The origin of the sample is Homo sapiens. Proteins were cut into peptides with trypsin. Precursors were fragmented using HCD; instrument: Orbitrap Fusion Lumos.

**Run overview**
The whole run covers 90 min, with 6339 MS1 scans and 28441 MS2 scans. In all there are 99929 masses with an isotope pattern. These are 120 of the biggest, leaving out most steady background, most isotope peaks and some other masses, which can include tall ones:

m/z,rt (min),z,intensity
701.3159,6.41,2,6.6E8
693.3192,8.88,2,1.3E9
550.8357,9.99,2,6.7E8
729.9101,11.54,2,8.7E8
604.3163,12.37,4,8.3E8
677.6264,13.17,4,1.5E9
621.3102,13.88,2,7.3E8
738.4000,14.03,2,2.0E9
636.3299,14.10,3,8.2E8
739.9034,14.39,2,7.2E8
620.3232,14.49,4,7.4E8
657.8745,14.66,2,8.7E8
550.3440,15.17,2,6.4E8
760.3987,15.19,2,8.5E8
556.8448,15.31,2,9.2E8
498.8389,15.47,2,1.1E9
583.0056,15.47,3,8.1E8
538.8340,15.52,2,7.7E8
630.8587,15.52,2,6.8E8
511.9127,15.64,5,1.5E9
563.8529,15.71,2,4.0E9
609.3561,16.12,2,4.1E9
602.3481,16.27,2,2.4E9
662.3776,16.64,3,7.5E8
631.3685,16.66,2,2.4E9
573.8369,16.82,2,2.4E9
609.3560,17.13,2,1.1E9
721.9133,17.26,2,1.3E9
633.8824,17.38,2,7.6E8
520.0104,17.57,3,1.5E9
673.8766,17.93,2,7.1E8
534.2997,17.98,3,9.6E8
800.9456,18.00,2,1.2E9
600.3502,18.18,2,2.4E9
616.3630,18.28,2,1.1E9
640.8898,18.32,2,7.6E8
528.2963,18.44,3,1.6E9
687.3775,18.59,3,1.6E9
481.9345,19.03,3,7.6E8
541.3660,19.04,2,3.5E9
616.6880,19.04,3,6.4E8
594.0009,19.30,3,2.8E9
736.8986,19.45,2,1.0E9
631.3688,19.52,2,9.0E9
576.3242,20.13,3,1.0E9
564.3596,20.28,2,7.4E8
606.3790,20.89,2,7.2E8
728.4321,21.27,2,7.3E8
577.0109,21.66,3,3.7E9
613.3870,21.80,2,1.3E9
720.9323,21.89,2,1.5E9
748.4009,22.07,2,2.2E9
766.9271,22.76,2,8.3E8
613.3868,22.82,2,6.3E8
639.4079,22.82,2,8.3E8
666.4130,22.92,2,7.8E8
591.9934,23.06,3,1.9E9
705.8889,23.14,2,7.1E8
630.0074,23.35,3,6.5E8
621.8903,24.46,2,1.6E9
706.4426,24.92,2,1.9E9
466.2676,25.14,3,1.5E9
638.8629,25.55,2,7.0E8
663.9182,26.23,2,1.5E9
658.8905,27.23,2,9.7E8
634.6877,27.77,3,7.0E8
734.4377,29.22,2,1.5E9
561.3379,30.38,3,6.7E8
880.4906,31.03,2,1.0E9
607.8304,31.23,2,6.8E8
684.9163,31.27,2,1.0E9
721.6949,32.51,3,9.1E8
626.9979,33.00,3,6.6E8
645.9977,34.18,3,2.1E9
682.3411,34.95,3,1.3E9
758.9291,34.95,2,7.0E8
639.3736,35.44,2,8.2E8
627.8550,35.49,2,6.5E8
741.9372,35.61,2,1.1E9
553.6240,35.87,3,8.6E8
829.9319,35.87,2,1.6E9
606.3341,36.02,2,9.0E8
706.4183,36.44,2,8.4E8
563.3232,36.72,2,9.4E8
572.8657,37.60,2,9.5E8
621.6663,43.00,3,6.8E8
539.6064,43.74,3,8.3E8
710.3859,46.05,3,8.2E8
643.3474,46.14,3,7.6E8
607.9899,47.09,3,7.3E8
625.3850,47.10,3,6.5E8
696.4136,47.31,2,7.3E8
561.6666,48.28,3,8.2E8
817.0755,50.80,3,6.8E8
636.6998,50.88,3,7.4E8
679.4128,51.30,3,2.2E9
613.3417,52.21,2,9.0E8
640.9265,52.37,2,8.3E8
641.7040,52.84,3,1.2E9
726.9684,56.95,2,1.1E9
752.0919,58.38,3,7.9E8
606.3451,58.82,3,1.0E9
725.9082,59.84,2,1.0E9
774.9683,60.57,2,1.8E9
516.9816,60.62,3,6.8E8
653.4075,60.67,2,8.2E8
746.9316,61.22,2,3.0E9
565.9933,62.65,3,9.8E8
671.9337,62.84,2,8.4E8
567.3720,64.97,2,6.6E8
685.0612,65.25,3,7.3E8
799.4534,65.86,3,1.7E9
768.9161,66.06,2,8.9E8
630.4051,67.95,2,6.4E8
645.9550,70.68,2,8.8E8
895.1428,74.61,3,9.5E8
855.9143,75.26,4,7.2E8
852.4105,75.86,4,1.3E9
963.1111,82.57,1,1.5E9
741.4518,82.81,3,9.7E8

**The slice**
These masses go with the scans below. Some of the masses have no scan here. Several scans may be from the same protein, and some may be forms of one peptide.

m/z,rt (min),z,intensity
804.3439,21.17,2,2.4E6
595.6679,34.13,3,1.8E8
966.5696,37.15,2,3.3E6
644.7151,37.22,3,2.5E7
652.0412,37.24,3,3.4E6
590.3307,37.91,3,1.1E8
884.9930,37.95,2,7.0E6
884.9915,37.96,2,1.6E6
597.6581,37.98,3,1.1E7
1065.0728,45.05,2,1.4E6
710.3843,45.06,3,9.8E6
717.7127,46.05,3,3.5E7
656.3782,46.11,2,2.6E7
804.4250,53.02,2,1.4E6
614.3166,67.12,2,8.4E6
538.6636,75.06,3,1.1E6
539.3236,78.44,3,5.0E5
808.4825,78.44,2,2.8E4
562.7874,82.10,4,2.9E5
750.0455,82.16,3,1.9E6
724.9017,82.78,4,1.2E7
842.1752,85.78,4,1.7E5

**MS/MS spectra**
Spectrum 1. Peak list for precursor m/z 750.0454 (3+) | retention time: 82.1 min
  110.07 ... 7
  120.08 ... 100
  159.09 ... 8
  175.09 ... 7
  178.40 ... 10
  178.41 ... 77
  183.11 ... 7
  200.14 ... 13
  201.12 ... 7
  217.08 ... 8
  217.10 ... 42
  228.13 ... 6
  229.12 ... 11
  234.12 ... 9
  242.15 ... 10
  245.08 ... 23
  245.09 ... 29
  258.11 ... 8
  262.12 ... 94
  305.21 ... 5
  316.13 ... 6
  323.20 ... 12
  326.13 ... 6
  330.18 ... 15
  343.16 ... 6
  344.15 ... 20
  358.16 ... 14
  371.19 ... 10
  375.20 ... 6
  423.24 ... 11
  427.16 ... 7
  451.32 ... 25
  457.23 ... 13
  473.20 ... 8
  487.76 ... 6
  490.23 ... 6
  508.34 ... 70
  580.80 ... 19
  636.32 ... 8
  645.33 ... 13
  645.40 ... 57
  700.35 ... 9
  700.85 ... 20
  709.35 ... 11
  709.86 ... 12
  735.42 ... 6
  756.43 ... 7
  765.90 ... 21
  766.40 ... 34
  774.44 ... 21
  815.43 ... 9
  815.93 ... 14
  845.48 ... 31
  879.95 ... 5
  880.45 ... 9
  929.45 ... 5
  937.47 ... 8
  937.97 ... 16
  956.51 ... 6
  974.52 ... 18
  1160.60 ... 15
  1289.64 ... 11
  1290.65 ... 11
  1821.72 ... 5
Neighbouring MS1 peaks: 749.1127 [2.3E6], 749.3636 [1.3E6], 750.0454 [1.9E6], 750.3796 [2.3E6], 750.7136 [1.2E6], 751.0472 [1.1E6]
Ion assignments:
* 451.32 = y_1
* 508.34 = y_2
* 645.40 = y_3
* 323.20 = y_3(2+)
* 774.44 = y_4
* 845.48 = y_5
* 423.24 = y_5(2+)
* 974.52 = y_6
* 487.76 = y_6(2+)
* 1160.60 = y_7
* 580.80 = y_7(2+)
* 1289.64 = y_8
* 645.33 = y_8(2+)
* 709.35 = y_9(2+)
* 765.90 = y_10(2+)
* 815.43 = y_11(2+)
* 879.95 = y_12(2+)
* 937.47 = y_13(2+)
* 262.12 = b_2
* 375.20 = b_3
* 490.23 = b_4
* 756.43 = y_4-H2O
* 956.51 = y_6-H2O
* 636.32 = y_8-H2O(2+)
* 700.35 = y_9-H2O(2+)
* 700.85 = y_9-NH3(2+)
* 245.09 = b_2-NH3
* 473.20 = b_4-NH3
* 234.12 = a_2
* 200.14 = int. NI-CO
* 201.12 = int. ID-CO
* 217.08 = int. DE-CO
* 228.13 = int. NI
* 229.12 = int. ID
* 242.15 = int. LQ
* 245.08 = int. DE
* 258.11 = int. QE
* 316.13 = int. EW
* 326.13 = int. DEV-H2O
* 343.16 = int. NID
* 344.15 = int. DEV
* 358.16 = int. IDE
* 371.19 = int. LQE
* 457.23 = int. IDEV
* 110.07 = immonium H
* 120.08 = immonium F
* 159.09 = immonium W
* 305.21 = whole tag
* 709.86 = y_9(2+) 13C
* 766.40 = y_10(2+) 13C
* 815.93 = y_11(2+) 13C
* 880.45 = y_12(2+) 13C
* 937.97 = y_13(2+) 13C
* 1290.65 = y_8 13C
Best match: FNIDEVLQEWEAEHGK(tmtpro)
Assignment confidence: firm, 99%

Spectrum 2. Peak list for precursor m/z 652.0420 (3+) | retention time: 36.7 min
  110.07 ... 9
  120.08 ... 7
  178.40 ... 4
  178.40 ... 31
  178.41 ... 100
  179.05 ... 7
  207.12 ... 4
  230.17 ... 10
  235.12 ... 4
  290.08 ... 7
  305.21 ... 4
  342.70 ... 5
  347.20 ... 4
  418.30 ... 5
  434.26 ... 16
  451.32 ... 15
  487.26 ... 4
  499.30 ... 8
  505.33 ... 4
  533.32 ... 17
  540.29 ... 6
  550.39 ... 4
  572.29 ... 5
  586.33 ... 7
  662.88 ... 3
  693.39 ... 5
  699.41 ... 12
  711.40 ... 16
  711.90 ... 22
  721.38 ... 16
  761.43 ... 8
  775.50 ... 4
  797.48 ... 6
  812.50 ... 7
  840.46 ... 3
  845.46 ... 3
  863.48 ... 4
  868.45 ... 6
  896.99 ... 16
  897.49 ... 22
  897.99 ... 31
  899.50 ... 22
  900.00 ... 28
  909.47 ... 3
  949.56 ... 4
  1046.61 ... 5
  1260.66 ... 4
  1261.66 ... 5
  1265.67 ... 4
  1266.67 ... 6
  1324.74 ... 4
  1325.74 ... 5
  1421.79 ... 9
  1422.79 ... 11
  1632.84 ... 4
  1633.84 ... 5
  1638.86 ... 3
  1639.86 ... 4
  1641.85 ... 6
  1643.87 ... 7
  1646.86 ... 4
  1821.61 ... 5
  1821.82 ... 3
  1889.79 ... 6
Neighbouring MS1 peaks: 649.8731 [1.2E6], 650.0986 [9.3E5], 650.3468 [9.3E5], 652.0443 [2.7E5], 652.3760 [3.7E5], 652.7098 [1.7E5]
Ion assignments:
* 451.32 = y_1
* 550.39 = y_2
* 775.50 = y_4
* 1324.74 = y_9
* 662.88 = y_9(2+)
* 1421.79 = y_10
* 711.40 = y_10(2+)
* 434.26 = b_1
* 533.32 = b_2
* 505.33 = a_2
* 305.21 = whole tag
* 711.90 = y_10(2+) 13C
* 1325.74 = y_9 13C
* 1422.79 = y_10 13C
Best match: (tmtpro)-EVPPTETVPQVK(tmtpro) + a sodium ion in place of a proton (+21.982 Da) (site open)
Assignment confidence: tentative, 40%
Also possible: other, tentative, 60%

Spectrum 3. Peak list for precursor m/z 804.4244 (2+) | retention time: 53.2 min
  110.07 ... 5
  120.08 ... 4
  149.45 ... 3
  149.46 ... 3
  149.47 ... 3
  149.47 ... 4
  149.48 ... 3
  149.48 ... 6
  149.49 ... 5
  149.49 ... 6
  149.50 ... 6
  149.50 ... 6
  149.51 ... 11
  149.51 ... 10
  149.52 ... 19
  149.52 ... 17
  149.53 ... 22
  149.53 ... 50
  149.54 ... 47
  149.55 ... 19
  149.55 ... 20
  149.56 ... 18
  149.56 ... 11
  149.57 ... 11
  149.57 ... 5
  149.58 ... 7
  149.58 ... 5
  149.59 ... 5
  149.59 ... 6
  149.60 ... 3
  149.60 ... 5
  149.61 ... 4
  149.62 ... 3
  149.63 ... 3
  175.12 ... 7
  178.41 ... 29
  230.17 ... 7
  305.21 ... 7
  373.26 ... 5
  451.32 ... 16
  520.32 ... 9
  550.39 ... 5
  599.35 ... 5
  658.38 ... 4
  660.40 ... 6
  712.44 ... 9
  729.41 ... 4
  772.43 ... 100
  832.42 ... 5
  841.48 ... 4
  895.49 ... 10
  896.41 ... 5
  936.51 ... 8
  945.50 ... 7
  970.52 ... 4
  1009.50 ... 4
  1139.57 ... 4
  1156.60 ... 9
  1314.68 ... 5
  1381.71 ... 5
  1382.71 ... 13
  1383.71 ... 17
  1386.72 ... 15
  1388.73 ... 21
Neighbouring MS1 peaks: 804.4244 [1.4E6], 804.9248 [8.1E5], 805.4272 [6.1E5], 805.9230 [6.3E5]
Ion assignments:
* 175.12 = y_1
* 373.26 = y_3
* 599.35 = y_5
* 712.44 = y_6
* 841.48 = y_7
* 970.52 = y_8
* 1156.60 = y_9
* 896.41 = b_4
* 1009.50 = b_5
* 1139.57 = y_9-NH3
* 832.42 = b_4-CH4SO
* 945.50 = b_5-CH4SO
* 772.43 = precursor-CH4SO(2+)
* 305.21 = whole tag
Best match: (tmtpro)-M(ox)WEELPEVVR
Assignment confidence: good, 90%

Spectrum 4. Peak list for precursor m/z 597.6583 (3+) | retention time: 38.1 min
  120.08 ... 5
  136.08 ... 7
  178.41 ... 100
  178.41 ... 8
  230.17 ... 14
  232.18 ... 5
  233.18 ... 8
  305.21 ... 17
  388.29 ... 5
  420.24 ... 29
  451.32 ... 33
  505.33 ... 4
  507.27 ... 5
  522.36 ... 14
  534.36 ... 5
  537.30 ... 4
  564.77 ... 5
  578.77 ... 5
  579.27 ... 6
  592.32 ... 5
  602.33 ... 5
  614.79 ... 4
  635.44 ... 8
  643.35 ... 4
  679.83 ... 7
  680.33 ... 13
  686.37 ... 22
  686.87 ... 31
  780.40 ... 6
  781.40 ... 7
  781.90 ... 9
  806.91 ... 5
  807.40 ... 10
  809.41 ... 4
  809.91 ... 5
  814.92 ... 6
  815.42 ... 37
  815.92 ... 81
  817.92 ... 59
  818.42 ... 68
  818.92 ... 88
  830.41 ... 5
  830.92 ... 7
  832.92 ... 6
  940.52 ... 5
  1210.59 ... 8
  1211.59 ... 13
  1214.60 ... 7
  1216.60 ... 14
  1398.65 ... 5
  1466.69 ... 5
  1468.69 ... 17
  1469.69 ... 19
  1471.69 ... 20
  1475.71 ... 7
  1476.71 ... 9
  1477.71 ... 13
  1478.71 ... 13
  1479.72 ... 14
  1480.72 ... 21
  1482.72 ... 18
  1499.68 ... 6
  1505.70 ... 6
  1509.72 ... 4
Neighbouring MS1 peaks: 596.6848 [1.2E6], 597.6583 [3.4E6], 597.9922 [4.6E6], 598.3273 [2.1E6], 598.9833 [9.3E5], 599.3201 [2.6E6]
Ion assignments: none made
Best match: not identified

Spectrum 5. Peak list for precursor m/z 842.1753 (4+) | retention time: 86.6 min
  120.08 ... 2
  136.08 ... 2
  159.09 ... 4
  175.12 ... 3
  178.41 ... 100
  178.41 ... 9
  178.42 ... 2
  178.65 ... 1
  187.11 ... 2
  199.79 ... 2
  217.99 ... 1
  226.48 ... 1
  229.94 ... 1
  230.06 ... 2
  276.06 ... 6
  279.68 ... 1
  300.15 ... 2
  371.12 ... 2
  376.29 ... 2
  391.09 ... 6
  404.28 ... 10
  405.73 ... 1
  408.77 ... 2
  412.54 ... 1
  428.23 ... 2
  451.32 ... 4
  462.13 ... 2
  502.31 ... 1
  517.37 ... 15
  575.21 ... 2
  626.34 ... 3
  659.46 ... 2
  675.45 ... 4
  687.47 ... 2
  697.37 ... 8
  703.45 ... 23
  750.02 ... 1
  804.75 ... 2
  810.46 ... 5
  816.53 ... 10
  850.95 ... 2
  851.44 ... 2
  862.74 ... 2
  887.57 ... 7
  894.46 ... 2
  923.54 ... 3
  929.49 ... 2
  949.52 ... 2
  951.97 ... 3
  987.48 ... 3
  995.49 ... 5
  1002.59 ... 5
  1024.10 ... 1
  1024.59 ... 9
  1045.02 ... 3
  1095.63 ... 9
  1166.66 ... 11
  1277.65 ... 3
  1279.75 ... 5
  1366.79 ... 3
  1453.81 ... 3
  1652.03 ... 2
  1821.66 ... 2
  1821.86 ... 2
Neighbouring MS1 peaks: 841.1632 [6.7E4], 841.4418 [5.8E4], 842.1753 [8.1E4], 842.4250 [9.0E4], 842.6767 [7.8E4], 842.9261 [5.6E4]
Ion assignments:
* 175.12 = y_1
* 626.34 = y_5
* 697.37 = y_6
* 810.46 = y_7
* 405.73 = y_7(2+)
* 923.54 = y_8
* 1024.59 = y_9
* 1095.63 = y_10
* 1166.66 = y_11
* 1279.75 = y_12
* 1366.79 = y_13
* 1453.81 = y_14
* 850.95 = y_16(2+)
* 894.46 = y_17(2+)
* 951.97 = y_18(2+)
* 995.49 = y_19(2+)
* 1045.02 = y_20(2+)
* 404.28 = b_1
* 517.37 = b_2
* 703.45 = b_3
* 816.53 = b_4
* 887.57 = b_5
* 1002.59 = b_6
* 1277.65 = b_8
* 376.29 = a_1
* 675.45 = a_3
* 187.11 = int. VS
* 276.06 = int. DC(cam)
* 300.15 = int. LAD
* 391.09 = int. DC(cam)D
* 462.13 = int. ADC(cam)D
* 159.09 = immonium W
Best match: (tmtpro)-VLWLADC(cam)DVSDSSC(cam)SSLAATLLANHSLR
Assignment confidence: firm, 99%

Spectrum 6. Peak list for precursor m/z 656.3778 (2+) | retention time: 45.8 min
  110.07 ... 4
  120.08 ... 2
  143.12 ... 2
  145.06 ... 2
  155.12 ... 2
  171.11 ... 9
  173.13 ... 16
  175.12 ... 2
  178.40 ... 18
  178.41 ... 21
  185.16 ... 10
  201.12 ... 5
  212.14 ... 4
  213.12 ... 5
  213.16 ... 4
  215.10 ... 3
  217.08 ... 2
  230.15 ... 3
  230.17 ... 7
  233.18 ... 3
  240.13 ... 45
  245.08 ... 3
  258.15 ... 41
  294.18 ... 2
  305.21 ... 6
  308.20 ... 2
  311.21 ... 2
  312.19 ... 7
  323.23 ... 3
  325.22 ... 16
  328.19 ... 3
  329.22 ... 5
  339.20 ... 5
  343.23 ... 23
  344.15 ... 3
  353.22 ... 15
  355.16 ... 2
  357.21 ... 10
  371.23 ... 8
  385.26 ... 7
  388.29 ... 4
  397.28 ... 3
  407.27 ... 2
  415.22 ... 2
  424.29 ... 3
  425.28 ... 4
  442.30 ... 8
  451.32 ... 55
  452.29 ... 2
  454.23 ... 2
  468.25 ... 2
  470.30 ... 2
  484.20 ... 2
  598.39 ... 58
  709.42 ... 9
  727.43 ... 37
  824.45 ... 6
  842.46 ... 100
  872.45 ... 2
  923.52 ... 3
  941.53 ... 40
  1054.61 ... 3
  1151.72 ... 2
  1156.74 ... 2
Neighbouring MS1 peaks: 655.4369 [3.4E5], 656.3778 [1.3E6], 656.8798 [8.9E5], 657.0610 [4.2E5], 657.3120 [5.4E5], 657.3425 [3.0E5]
Ion assignments:
* 451.32 = y_1
* 598.39 = y_2
* 727.43 = y_3
* 842.46 = y_4
* 941.53 = y_5
* 1054.61 = y_6
* 171.11 = b_2
* 258.15 = b_3
* 371.23 = b_4
* 470.30 = b_5
* 709.42 = y_3-H2O
* 824.45 = y_4-H2O
* 923.52 = y_5-H2O
* 240.13 = b_3-H2O
* 353.22 = b_4-H2O
* 452.29 = b_5-H2O
* 143.12 = a_2
* 230.15 = a_3
* 343.23 = a_4
* 442.30 = a_5
* 145.06 = int. GS
* 173.13 = int. SL-CO
* 185.16 = int. LV-CO
* 201.12 = int. SL
* 213.16 = int. LV
* 215.10 = int. VD
* 217.08 = int. DE-CO
* 245.08 = int. DE
* 328.19 = int. LVD
* 344.15 = int. VDE
* 357.21 = int. GSLV
* 415.22 = int. SLVD
* 120.08 = immonium F
* 305.21 = whole tag
Best match: LGSLVDEFK(tmtpro)
Assignment confidence: firm, 99%

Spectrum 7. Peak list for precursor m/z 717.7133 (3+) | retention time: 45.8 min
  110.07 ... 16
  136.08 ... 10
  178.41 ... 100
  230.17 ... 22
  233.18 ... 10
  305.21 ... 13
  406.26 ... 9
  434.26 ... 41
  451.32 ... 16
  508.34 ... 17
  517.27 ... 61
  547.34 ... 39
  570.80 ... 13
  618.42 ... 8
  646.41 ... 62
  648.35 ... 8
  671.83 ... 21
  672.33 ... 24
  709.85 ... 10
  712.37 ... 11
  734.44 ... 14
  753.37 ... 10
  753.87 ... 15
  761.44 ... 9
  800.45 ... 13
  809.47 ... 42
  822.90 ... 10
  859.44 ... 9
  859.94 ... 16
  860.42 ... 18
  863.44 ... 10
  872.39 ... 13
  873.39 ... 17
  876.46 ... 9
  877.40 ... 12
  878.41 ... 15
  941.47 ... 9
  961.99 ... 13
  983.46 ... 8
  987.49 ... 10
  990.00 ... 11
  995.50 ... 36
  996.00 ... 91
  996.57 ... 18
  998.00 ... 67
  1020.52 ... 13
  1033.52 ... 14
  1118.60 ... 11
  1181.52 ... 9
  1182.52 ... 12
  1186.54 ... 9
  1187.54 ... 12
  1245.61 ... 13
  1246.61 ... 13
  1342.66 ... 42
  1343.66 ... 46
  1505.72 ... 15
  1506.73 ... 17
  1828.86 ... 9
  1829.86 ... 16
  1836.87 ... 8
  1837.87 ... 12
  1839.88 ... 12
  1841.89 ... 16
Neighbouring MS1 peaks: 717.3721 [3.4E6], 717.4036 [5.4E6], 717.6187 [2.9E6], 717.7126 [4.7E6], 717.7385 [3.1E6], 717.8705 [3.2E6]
Ion assignments: none made
Best match: not identified

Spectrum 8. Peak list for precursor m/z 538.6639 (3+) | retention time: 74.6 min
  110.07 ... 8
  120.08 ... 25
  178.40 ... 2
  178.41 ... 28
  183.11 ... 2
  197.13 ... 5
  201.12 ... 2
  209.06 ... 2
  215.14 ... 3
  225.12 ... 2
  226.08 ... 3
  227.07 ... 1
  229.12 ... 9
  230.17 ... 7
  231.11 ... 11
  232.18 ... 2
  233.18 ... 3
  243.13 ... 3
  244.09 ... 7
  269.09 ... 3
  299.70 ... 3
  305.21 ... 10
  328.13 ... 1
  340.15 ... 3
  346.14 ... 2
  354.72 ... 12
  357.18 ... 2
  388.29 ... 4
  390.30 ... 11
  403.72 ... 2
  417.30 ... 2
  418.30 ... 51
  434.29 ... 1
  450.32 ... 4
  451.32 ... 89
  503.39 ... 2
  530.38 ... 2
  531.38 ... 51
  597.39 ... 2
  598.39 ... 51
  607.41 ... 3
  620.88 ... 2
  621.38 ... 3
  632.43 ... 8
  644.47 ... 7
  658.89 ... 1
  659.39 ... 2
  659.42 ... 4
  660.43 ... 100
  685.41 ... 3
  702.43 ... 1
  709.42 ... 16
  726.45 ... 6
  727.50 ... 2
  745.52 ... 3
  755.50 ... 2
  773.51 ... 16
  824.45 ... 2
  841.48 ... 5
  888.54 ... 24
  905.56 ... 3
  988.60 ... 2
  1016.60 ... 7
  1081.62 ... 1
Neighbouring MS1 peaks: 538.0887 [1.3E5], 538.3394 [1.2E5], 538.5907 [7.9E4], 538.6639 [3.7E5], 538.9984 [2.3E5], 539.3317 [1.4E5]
Ion assignments:
* 451.32 = y_1
* 598.39 = y_2
* 299.70 = y_2(2+)
* 726.45 = y_3
* 841.48 = y_4
* 418.30 = b_1
* 531.38 = b_2
* 660.43 = b_3
* 773.51 = b_4
* 888.54 = b_5
* 1016.60 = b_6
* 434.29 = y_1-NH3
* 709.42 = y_3-NH3
* 824.45 = y_4-NH3
* 755.50 = b_4-H2O
* 390.30 = a_1
* 503.39 = a_2
* 632.43 = a_3
* 745.52 = a_4
* 988.60 = a_6
* 201.12 = int. LD-CO
* 215.14 = int. LE-CO
* 225.12 = int. LE-H2O
* 229.12 = int. LD
* 243.13 = int. LE
* 244.09 = int. DQ
* 357.18 = int. LDQ
* 120.08 = immonium F
* 305.21 = whole tag
Best match: (tmtpro)-ILELDQFK(tmtpro)
Assignment confidence: firm, 99%

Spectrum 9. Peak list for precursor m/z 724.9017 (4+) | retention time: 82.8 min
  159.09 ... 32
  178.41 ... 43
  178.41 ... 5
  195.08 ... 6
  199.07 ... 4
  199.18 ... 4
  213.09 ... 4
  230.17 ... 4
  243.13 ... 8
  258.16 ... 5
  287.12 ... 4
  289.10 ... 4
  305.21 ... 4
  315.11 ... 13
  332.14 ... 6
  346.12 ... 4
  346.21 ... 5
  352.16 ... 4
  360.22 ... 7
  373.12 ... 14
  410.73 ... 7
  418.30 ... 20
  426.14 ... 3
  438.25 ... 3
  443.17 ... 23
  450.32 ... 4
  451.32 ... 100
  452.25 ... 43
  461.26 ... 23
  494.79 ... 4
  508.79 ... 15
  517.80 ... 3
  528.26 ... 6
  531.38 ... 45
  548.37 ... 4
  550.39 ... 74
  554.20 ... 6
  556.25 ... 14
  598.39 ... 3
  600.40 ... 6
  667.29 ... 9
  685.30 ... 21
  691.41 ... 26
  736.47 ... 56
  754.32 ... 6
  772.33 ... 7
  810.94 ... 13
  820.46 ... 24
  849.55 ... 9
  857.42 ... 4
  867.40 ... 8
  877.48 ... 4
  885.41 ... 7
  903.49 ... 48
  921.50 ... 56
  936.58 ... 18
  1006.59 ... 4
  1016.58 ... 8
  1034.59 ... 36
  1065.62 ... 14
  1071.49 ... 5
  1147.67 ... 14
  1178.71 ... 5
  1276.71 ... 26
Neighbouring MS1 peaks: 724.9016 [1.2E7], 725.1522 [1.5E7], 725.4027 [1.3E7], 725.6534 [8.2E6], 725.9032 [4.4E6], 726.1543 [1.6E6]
Ion assignments:
* 451.32 = y_1
* 550.39 = y_2
* 736.47 = y_3
* 849.55 = y_4
* 936.58 = y_5
* 1065.62 = y_6
* 1178.71 = y_7
* 810.94 = y_11(2+)
* 418.30 = b_1
* 531.38 = b_2
* 691.41 = b_3
* 820.46 = b_4
* 921.50 = b_5
* 1034.59 = b_6
* 1147.67 = b_7
* 1276.71 = b_8
* 360.22 = y_3-NH3(2+)
* 903.49 = b_5-H2O
* 1016.58 = b_6-H2O
* 1006.59 = a_6
* 243.13 = int. LE
* 289.10 = int. C(cam)Q
* 315.11 = int. PGC(cam)
* 346.12 = int. GC(cam)Q
* 443.17 = int. PGC(cam)Q
* 556.25 = int. PGC(cam)QL
* 685.30 = int. PGC(cam)QLE
* 159.09 = immonium W
* 305.21 = whole tag
Best match: (tmtpro)-LLC(cam)ETLLEPGC(cam)QLESLWVK(tmtpro)
Assignment confidence: firm, 99%

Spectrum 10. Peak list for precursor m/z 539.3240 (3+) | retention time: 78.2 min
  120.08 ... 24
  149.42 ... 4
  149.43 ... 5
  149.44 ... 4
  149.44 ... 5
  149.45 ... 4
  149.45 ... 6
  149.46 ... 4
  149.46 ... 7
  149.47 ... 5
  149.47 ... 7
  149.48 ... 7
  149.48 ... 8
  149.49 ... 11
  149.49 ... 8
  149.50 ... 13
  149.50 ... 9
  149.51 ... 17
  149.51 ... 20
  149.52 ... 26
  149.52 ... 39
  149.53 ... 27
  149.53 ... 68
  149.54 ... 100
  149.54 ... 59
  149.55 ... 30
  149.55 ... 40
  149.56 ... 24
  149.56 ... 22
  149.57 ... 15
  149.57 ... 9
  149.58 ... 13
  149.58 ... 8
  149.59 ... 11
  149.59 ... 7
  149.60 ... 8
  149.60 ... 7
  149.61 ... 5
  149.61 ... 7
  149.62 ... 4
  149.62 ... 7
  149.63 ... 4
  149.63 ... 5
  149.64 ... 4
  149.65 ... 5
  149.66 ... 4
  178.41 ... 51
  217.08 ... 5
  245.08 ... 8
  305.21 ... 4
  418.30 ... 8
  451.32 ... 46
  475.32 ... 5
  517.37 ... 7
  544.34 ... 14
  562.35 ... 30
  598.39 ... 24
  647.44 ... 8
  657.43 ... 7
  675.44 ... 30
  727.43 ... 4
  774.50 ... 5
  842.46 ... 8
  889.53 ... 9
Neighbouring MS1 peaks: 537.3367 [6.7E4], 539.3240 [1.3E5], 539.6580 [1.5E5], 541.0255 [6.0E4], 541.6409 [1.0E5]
Against scan 6, this peptide measures about 304.21 Da heavier. Recurring here: that scan's y_1, y_2, y_3 and y_4. Moved by the same mass: scan 6's b_2 to 475.32, b_3 to 562.35, b_4 to 675.44, b_5 to 774.50.
Ion assignments:
* 451.32 = y_1
* 598.39 = y_2
* 727.43 = y_3
* 842.46 = y_4
* 418.30 = b_1
* 475.32 = b_2
* 562.35 = b_3
* 675.44 = b_4
* 774.50 = b_5
* 889.53 = b_6
* 544.34 = b_3-H2O
* 657.43 = b_4-H2O
* 647.44 = a_4
* 120.08 = immonium F
* 305.21 = whole tag
Best match: (tmtpro)-LGSLVDEFK(tmtpro)
Assignment confidence: firm, 99%

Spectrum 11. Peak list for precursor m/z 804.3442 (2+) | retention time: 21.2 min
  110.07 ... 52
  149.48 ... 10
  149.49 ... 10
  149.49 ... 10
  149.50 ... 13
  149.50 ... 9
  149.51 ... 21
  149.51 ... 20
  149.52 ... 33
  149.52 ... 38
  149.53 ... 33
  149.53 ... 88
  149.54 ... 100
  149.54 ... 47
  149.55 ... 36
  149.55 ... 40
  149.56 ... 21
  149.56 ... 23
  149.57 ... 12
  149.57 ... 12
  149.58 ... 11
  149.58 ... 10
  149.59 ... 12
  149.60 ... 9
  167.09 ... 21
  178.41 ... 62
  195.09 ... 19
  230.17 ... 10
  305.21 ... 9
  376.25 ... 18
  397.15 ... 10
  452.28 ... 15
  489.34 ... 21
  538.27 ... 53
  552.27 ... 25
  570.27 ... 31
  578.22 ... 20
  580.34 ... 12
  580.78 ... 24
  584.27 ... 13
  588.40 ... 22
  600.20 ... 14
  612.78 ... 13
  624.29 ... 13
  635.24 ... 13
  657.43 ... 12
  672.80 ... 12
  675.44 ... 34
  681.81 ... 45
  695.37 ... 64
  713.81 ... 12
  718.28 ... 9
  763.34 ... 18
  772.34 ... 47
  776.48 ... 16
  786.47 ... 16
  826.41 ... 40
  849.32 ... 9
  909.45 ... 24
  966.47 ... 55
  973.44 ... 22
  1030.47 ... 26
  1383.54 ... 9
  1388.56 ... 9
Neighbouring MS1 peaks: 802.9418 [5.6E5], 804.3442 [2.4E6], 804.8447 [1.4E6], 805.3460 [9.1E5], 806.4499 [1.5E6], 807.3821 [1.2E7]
Ion assignments:
* 578.22 = y_5
* 635.24 = y_6
* 452.28 = b_1
* 580.34 = b_2
* 695.37 = b_3
* 826.41 = b_4
* 973.44 = b_5
* 1030.47 = b_6
* 584.27 = b_7(2+)
* 612.78 = b_8(2+)
* 713.81 = b_10(2+)
* 718.28 = y_7-CH4SO
* 849.32 = y_8-CH4SO
* 909.45 = b_5-CH4SO
* 966.47 = b_6-CH4SO
* 772.34 = precursor-CH4SO(2+)
* 110.07 = immonium H
* 305.21 = whole tag
Best match: (tmtpro)-FQDMM(ox)GHGSDY
Assignment confidence: firm, 98%

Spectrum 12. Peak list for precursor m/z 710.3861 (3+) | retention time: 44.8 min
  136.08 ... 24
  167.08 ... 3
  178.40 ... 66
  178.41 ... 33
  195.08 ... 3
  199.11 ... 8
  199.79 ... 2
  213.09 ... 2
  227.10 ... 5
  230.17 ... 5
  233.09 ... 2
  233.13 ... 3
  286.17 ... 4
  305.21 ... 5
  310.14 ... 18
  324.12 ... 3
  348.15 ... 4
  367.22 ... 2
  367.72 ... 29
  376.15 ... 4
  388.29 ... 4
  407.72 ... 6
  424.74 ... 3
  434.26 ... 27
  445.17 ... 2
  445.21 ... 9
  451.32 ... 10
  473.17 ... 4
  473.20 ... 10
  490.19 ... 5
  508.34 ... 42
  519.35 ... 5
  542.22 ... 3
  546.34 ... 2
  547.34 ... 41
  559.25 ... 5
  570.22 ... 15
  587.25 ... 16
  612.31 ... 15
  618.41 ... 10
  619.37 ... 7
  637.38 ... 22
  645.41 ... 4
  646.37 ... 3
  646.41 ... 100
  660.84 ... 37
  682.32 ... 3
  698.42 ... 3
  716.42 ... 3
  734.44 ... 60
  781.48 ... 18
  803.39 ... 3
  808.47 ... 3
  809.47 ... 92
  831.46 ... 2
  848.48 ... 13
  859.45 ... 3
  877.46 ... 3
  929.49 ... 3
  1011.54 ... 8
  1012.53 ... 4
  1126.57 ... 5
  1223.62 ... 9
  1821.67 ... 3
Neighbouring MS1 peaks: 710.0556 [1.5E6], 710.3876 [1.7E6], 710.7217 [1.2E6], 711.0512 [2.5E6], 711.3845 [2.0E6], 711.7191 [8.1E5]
Ion assignments:
* 451.32 = y_1
* 508.34 = y_2
* 637.38 = y_3
* 734.44 = y_4
* 367.72 = y_4(2+)
* 848.48 = y_5
* 424.74 = y_5(2+)
* 1011.54 = y_6
* 1126.57 = y_7
* 1223.62 = y_8
* 612.31 = y_8(2+)
* 660.84 = y_9(2+)
* 434.26 = b_1
* 547.34 = b_2
* 646.41 = b_3
* 809.47 = b_4
* 619.37 = y_3-H2O
* 716.42 = y_4-H2O
* 831.46 = y_5-NH3
* 519.35 = a_2
* 618.41 = a_3
* 781.48 = a_4
* 199.11 = int. PE-CO
* 213.09 = int. PD
* 227.10 = int. PE
* 310.14 = int. PPD
* 376.15 = int. PDY
* 473.20 = int. YPPD
* 490.19 = int. PDYN
* 587.25 = int. PPDYN
* 136.08 = immonium Y
* 305.21 = whole tag
Best match: (tmtpro)-ELVYPPDYNPEGK(tmtpro)
Assignment confidence: firm, 99%

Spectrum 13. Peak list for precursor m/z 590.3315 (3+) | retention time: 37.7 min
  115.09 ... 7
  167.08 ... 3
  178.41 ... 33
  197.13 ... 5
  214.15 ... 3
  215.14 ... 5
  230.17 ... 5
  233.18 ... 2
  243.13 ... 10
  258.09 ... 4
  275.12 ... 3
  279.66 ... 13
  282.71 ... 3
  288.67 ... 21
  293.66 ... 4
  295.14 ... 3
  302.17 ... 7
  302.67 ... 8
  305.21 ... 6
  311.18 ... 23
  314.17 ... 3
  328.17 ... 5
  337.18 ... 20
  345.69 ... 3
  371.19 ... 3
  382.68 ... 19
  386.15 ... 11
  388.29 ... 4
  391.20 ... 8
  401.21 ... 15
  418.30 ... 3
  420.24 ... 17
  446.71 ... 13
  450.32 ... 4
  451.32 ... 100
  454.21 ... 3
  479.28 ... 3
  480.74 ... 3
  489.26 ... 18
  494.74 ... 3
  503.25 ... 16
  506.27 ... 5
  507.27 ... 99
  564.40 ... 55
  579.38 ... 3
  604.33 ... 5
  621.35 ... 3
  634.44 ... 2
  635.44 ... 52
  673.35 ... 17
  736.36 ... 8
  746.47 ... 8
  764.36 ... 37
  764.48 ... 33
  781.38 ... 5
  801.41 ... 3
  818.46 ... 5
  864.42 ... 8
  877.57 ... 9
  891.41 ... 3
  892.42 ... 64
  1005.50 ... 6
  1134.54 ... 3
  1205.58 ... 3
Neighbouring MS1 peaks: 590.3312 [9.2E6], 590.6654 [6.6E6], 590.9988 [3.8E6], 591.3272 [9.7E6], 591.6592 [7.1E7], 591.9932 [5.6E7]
Ion assignments:
* 451.32 = y_1
* 564.40 = y_2
* 282.71 = y_2(2+)
* 635.44 = y_3
* 764.48 = y_4
* 877.57 = y_5
* 420.24 = b_1
* 507.27 = b_2
* 604.33 = b_3
* 764.36 = b_4
* 892.42 = b_5
* 1005.50 = b_6
* 1134.54 = b_7
* 1205.58 = b_8
* 746.47 = y_4-H2O
* 489.26 = b_2-H2O
* 479.28 = a_2
* 736.36 = a_4
* 864.42 = a_5
* 215.14 = int. LE-CO
* 243.13 = int. LE
* 258.09 = int. PC(cam)
* 314.17 = int. LEA
* 371.19 = int. QLE
* 386.15 = int. PC(cam)Q
* 305.21 = whole tag
Best match: (tmtpro)-DSPC(cam)QLEALK(tmtpro)
Assignment confidence: firm, 99%

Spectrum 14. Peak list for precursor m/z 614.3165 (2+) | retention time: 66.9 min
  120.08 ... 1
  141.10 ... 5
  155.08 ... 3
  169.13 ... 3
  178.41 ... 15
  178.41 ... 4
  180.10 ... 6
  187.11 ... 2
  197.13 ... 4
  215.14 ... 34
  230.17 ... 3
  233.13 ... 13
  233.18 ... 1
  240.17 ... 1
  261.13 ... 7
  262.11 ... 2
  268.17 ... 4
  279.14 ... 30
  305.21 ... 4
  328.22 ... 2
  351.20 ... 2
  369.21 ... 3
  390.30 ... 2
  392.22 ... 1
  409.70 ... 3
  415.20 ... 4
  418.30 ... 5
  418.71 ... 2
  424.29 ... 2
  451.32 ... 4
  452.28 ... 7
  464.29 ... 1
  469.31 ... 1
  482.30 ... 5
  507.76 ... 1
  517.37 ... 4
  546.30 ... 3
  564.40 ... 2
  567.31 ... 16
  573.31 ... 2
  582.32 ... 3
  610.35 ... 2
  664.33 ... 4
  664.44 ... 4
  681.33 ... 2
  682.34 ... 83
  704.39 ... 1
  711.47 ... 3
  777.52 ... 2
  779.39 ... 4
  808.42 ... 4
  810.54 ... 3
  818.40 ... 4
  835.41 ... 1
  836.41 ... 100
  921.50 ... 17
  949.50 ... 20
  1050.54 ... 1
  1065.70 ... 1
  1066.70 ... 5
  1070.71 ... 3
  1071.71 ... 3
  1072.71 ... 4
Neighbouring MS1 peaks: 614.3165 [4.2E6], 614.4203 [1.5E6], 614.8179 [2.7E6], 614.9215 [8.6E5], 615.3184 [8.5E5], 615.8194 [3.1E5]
Ion assignments:
* 279.14 = y_2
* 392.22 = y_3
* 546.30 = y_5
* 452.28 = b_1
* 567.31 = b_2
* 682.34 = b_3
* 779.39 = b_4
* 836.41 = b_5
* 949.50 = b_6
* 215.14 = y_2-CH4SO
* 261.13 = y_2-H2O
* 328.22 = y_3-CH4SO
* 482.30 = y_5-CH4SO
* 664.33 = b_3-H2O
* 818.40 = b_5-H2O
* 424.29 = a_1
* 808.42 = a_5
* 921.50 = a_6
* 582.32 = precursor-CH4SO(2+)
* 155.08 = int. PG
* 268.17 = int. PGL
* 415.20 = int. PGLM(ox)
* 120.08 = immonium F
* 305.21 = whole tag
Best match: (tmtpro)-FDDPGLM(ox)L
Assignment confidence: firm, 99%

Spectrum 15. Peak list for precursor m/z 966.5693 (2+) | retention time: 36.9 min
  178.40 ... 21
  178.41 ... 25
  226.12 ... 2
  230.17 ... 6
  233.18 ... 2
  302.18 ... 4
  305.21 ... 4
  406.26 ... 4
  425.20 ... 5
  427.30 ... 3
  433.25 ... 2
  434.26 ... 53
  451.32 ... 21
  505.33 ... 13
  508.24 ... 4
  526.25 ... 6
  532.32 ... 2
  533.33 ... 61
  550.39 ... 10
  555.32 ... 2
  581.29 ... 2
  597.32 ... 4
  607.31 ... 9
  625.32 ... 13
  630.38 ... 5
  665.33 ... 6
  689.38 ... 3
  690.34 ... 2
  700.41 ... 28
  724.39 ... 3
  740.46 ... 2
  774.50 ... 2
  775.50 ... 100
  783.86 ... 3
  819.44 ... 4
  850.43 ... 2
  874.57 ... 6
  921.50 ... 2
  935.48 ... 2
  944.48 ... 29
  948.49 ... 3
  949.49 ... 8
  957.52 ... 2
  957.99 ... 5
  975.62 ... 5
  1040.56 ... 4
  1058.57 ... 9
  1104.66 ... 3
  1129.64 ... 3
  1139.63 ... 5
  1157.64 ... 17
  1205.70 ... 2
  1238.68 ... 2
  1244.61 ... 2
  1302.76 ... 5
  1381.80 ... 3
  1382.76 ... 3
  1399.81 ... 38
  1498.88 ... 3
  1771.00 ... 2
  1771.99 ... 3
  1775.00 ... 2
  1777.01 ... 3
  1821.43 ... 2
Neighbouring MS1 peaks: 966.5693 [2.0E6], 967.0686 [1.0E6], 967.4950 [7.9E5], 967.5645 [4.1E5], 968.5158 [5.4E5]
Ion assignments:
* 451.32 = y_1
* 550.39 = y_2
* 775.50 = y_4
* 874.57 = y_5
* 975.62 = y_6
* 1104.66 = y_7
* 1205.70 = y_8
* 1302.76 = y_9
* 1399.81 = y_10
* 700.41 = y_10(2+)
* 1498.88 = y_11
* 434.26 = b_1
* 533.33 = b_2
* 630.38 = b_3
* 957.52 = b_6
* 1058.57 = b_7
* 1157.64 = b_8
* 1382.76 = b_10
* 1381.80 = y_10-H2O
* 1040.56 = b_7-H2O
* 1139.63 = b_8-H2O
* 406.26 = a_1
* 505.33 = a_2
* 1129.64 = a_8
* 226.12 = int. PQ
* 425.20 = int. PPTE
* 526.25 = int. PPTET
* 625.32 = int. PPTETV
* 305.21 = whole tag
Best match: (tmtpro)-EVPPTETVPQVK(tmtpro)
Assignment confidence: firm, 99%

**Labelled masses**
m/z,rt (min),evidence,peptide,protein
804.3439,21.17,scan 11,(tmtpro)-FQDMM(ox)GHGSDY,XRCC6
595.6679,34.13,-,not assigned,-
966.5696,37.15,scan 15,(tmtpro)-EVPPTETVPQVK(tmtpro),RCOR1
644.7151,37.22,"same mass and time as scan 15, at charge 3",(tmtpro)-EVPPTETVPQVK(tmtpro),RCOR1
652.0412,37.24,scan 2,(tmtpro)-EVPPTETVPQVK(tmtpro) with a sodium ion in place of a proton (+21.982 Da); the site is not settled (only a guess),"RCOR1, if the peptide is right"
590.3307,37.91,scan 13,(tmtpro)-DSPC(cam)QLEALK(tmtpro),RNH1
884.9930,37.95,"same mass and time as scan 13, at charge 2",(tmtpro)-DSPC(cam)QLEALK(tmtpro),RNH1
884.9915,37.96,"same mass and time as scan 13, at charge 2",(tmtpro)-DSPC(cam)QLEALK(tmtpro),RNH1
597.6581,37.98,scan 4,not assigned,-
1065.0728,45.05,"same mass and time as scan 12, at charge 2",(tmtpro)-ELVYPPDYNPEGK(tmtpro),XRCC6
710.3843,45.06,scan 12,(tmtpro)-ELVYPPDYNPEGK(tmtpro),XRCC6
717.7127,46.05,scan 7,not assigned,-
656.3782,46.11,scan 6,LGSLVDEFK(tmtpro),XRCC6
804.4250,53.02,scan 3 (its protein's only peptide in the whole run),(tmtpro)-M(ox)WEELPEVVR,BDH1 (rests on one peptide)
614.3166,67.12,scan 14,(tmtpro)-FDDPGLM(ox)L,XRCC6
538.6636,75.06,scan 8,(tmtpro)-ILELDQFK(tmtpro),XRCC6
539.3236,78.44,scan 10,(tmtpro)-LGSLVDEFK(tmtpro),XRCC6
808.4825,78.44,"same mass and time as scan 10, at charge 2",(tmtpro)-LGSLVDEFK(tmtpro),XRCC6
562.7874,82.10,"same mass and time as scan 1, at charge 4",FNIDEVLQEWEAEHGK(tmtpro),RCOR1
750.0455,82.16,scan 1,FNIDEVLQEWEAEHGK(tmtpro),RCOR1
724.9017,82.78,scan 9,(tmtpro)-LLC(cam)ETLLEPGC(cam)QLESLWVK(tmtpro),RNH1
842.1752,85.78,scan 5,(tmtpro)-VLWLADC(cam)DVSDSSC(cam)SSLAATLLANHSLR,RNH1

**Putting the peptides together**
- Scans 1 and 15: 2 peptides of REST corepressor 1 (RCOR1, Q9UKL0). These scans cover residues 286-297 and 431-446 of its 485 residues. Scan 2 may belong here too.
- Scans 5, 9 and 13: 3 peptides of Ribonuclease inhibitor (RNH1, P13489). These scans cover residues 196-205, 303-321 and 374-401 of its 461 residues.
- Scans 6, 8, 10, 11, 12 and 14: 5 peptides of X-ray repair cross-complementing protein 6 (XRCC6, P12956). These scans cover residues 116-123, 131-141, 340-347 and 518-539 of its 609 residues.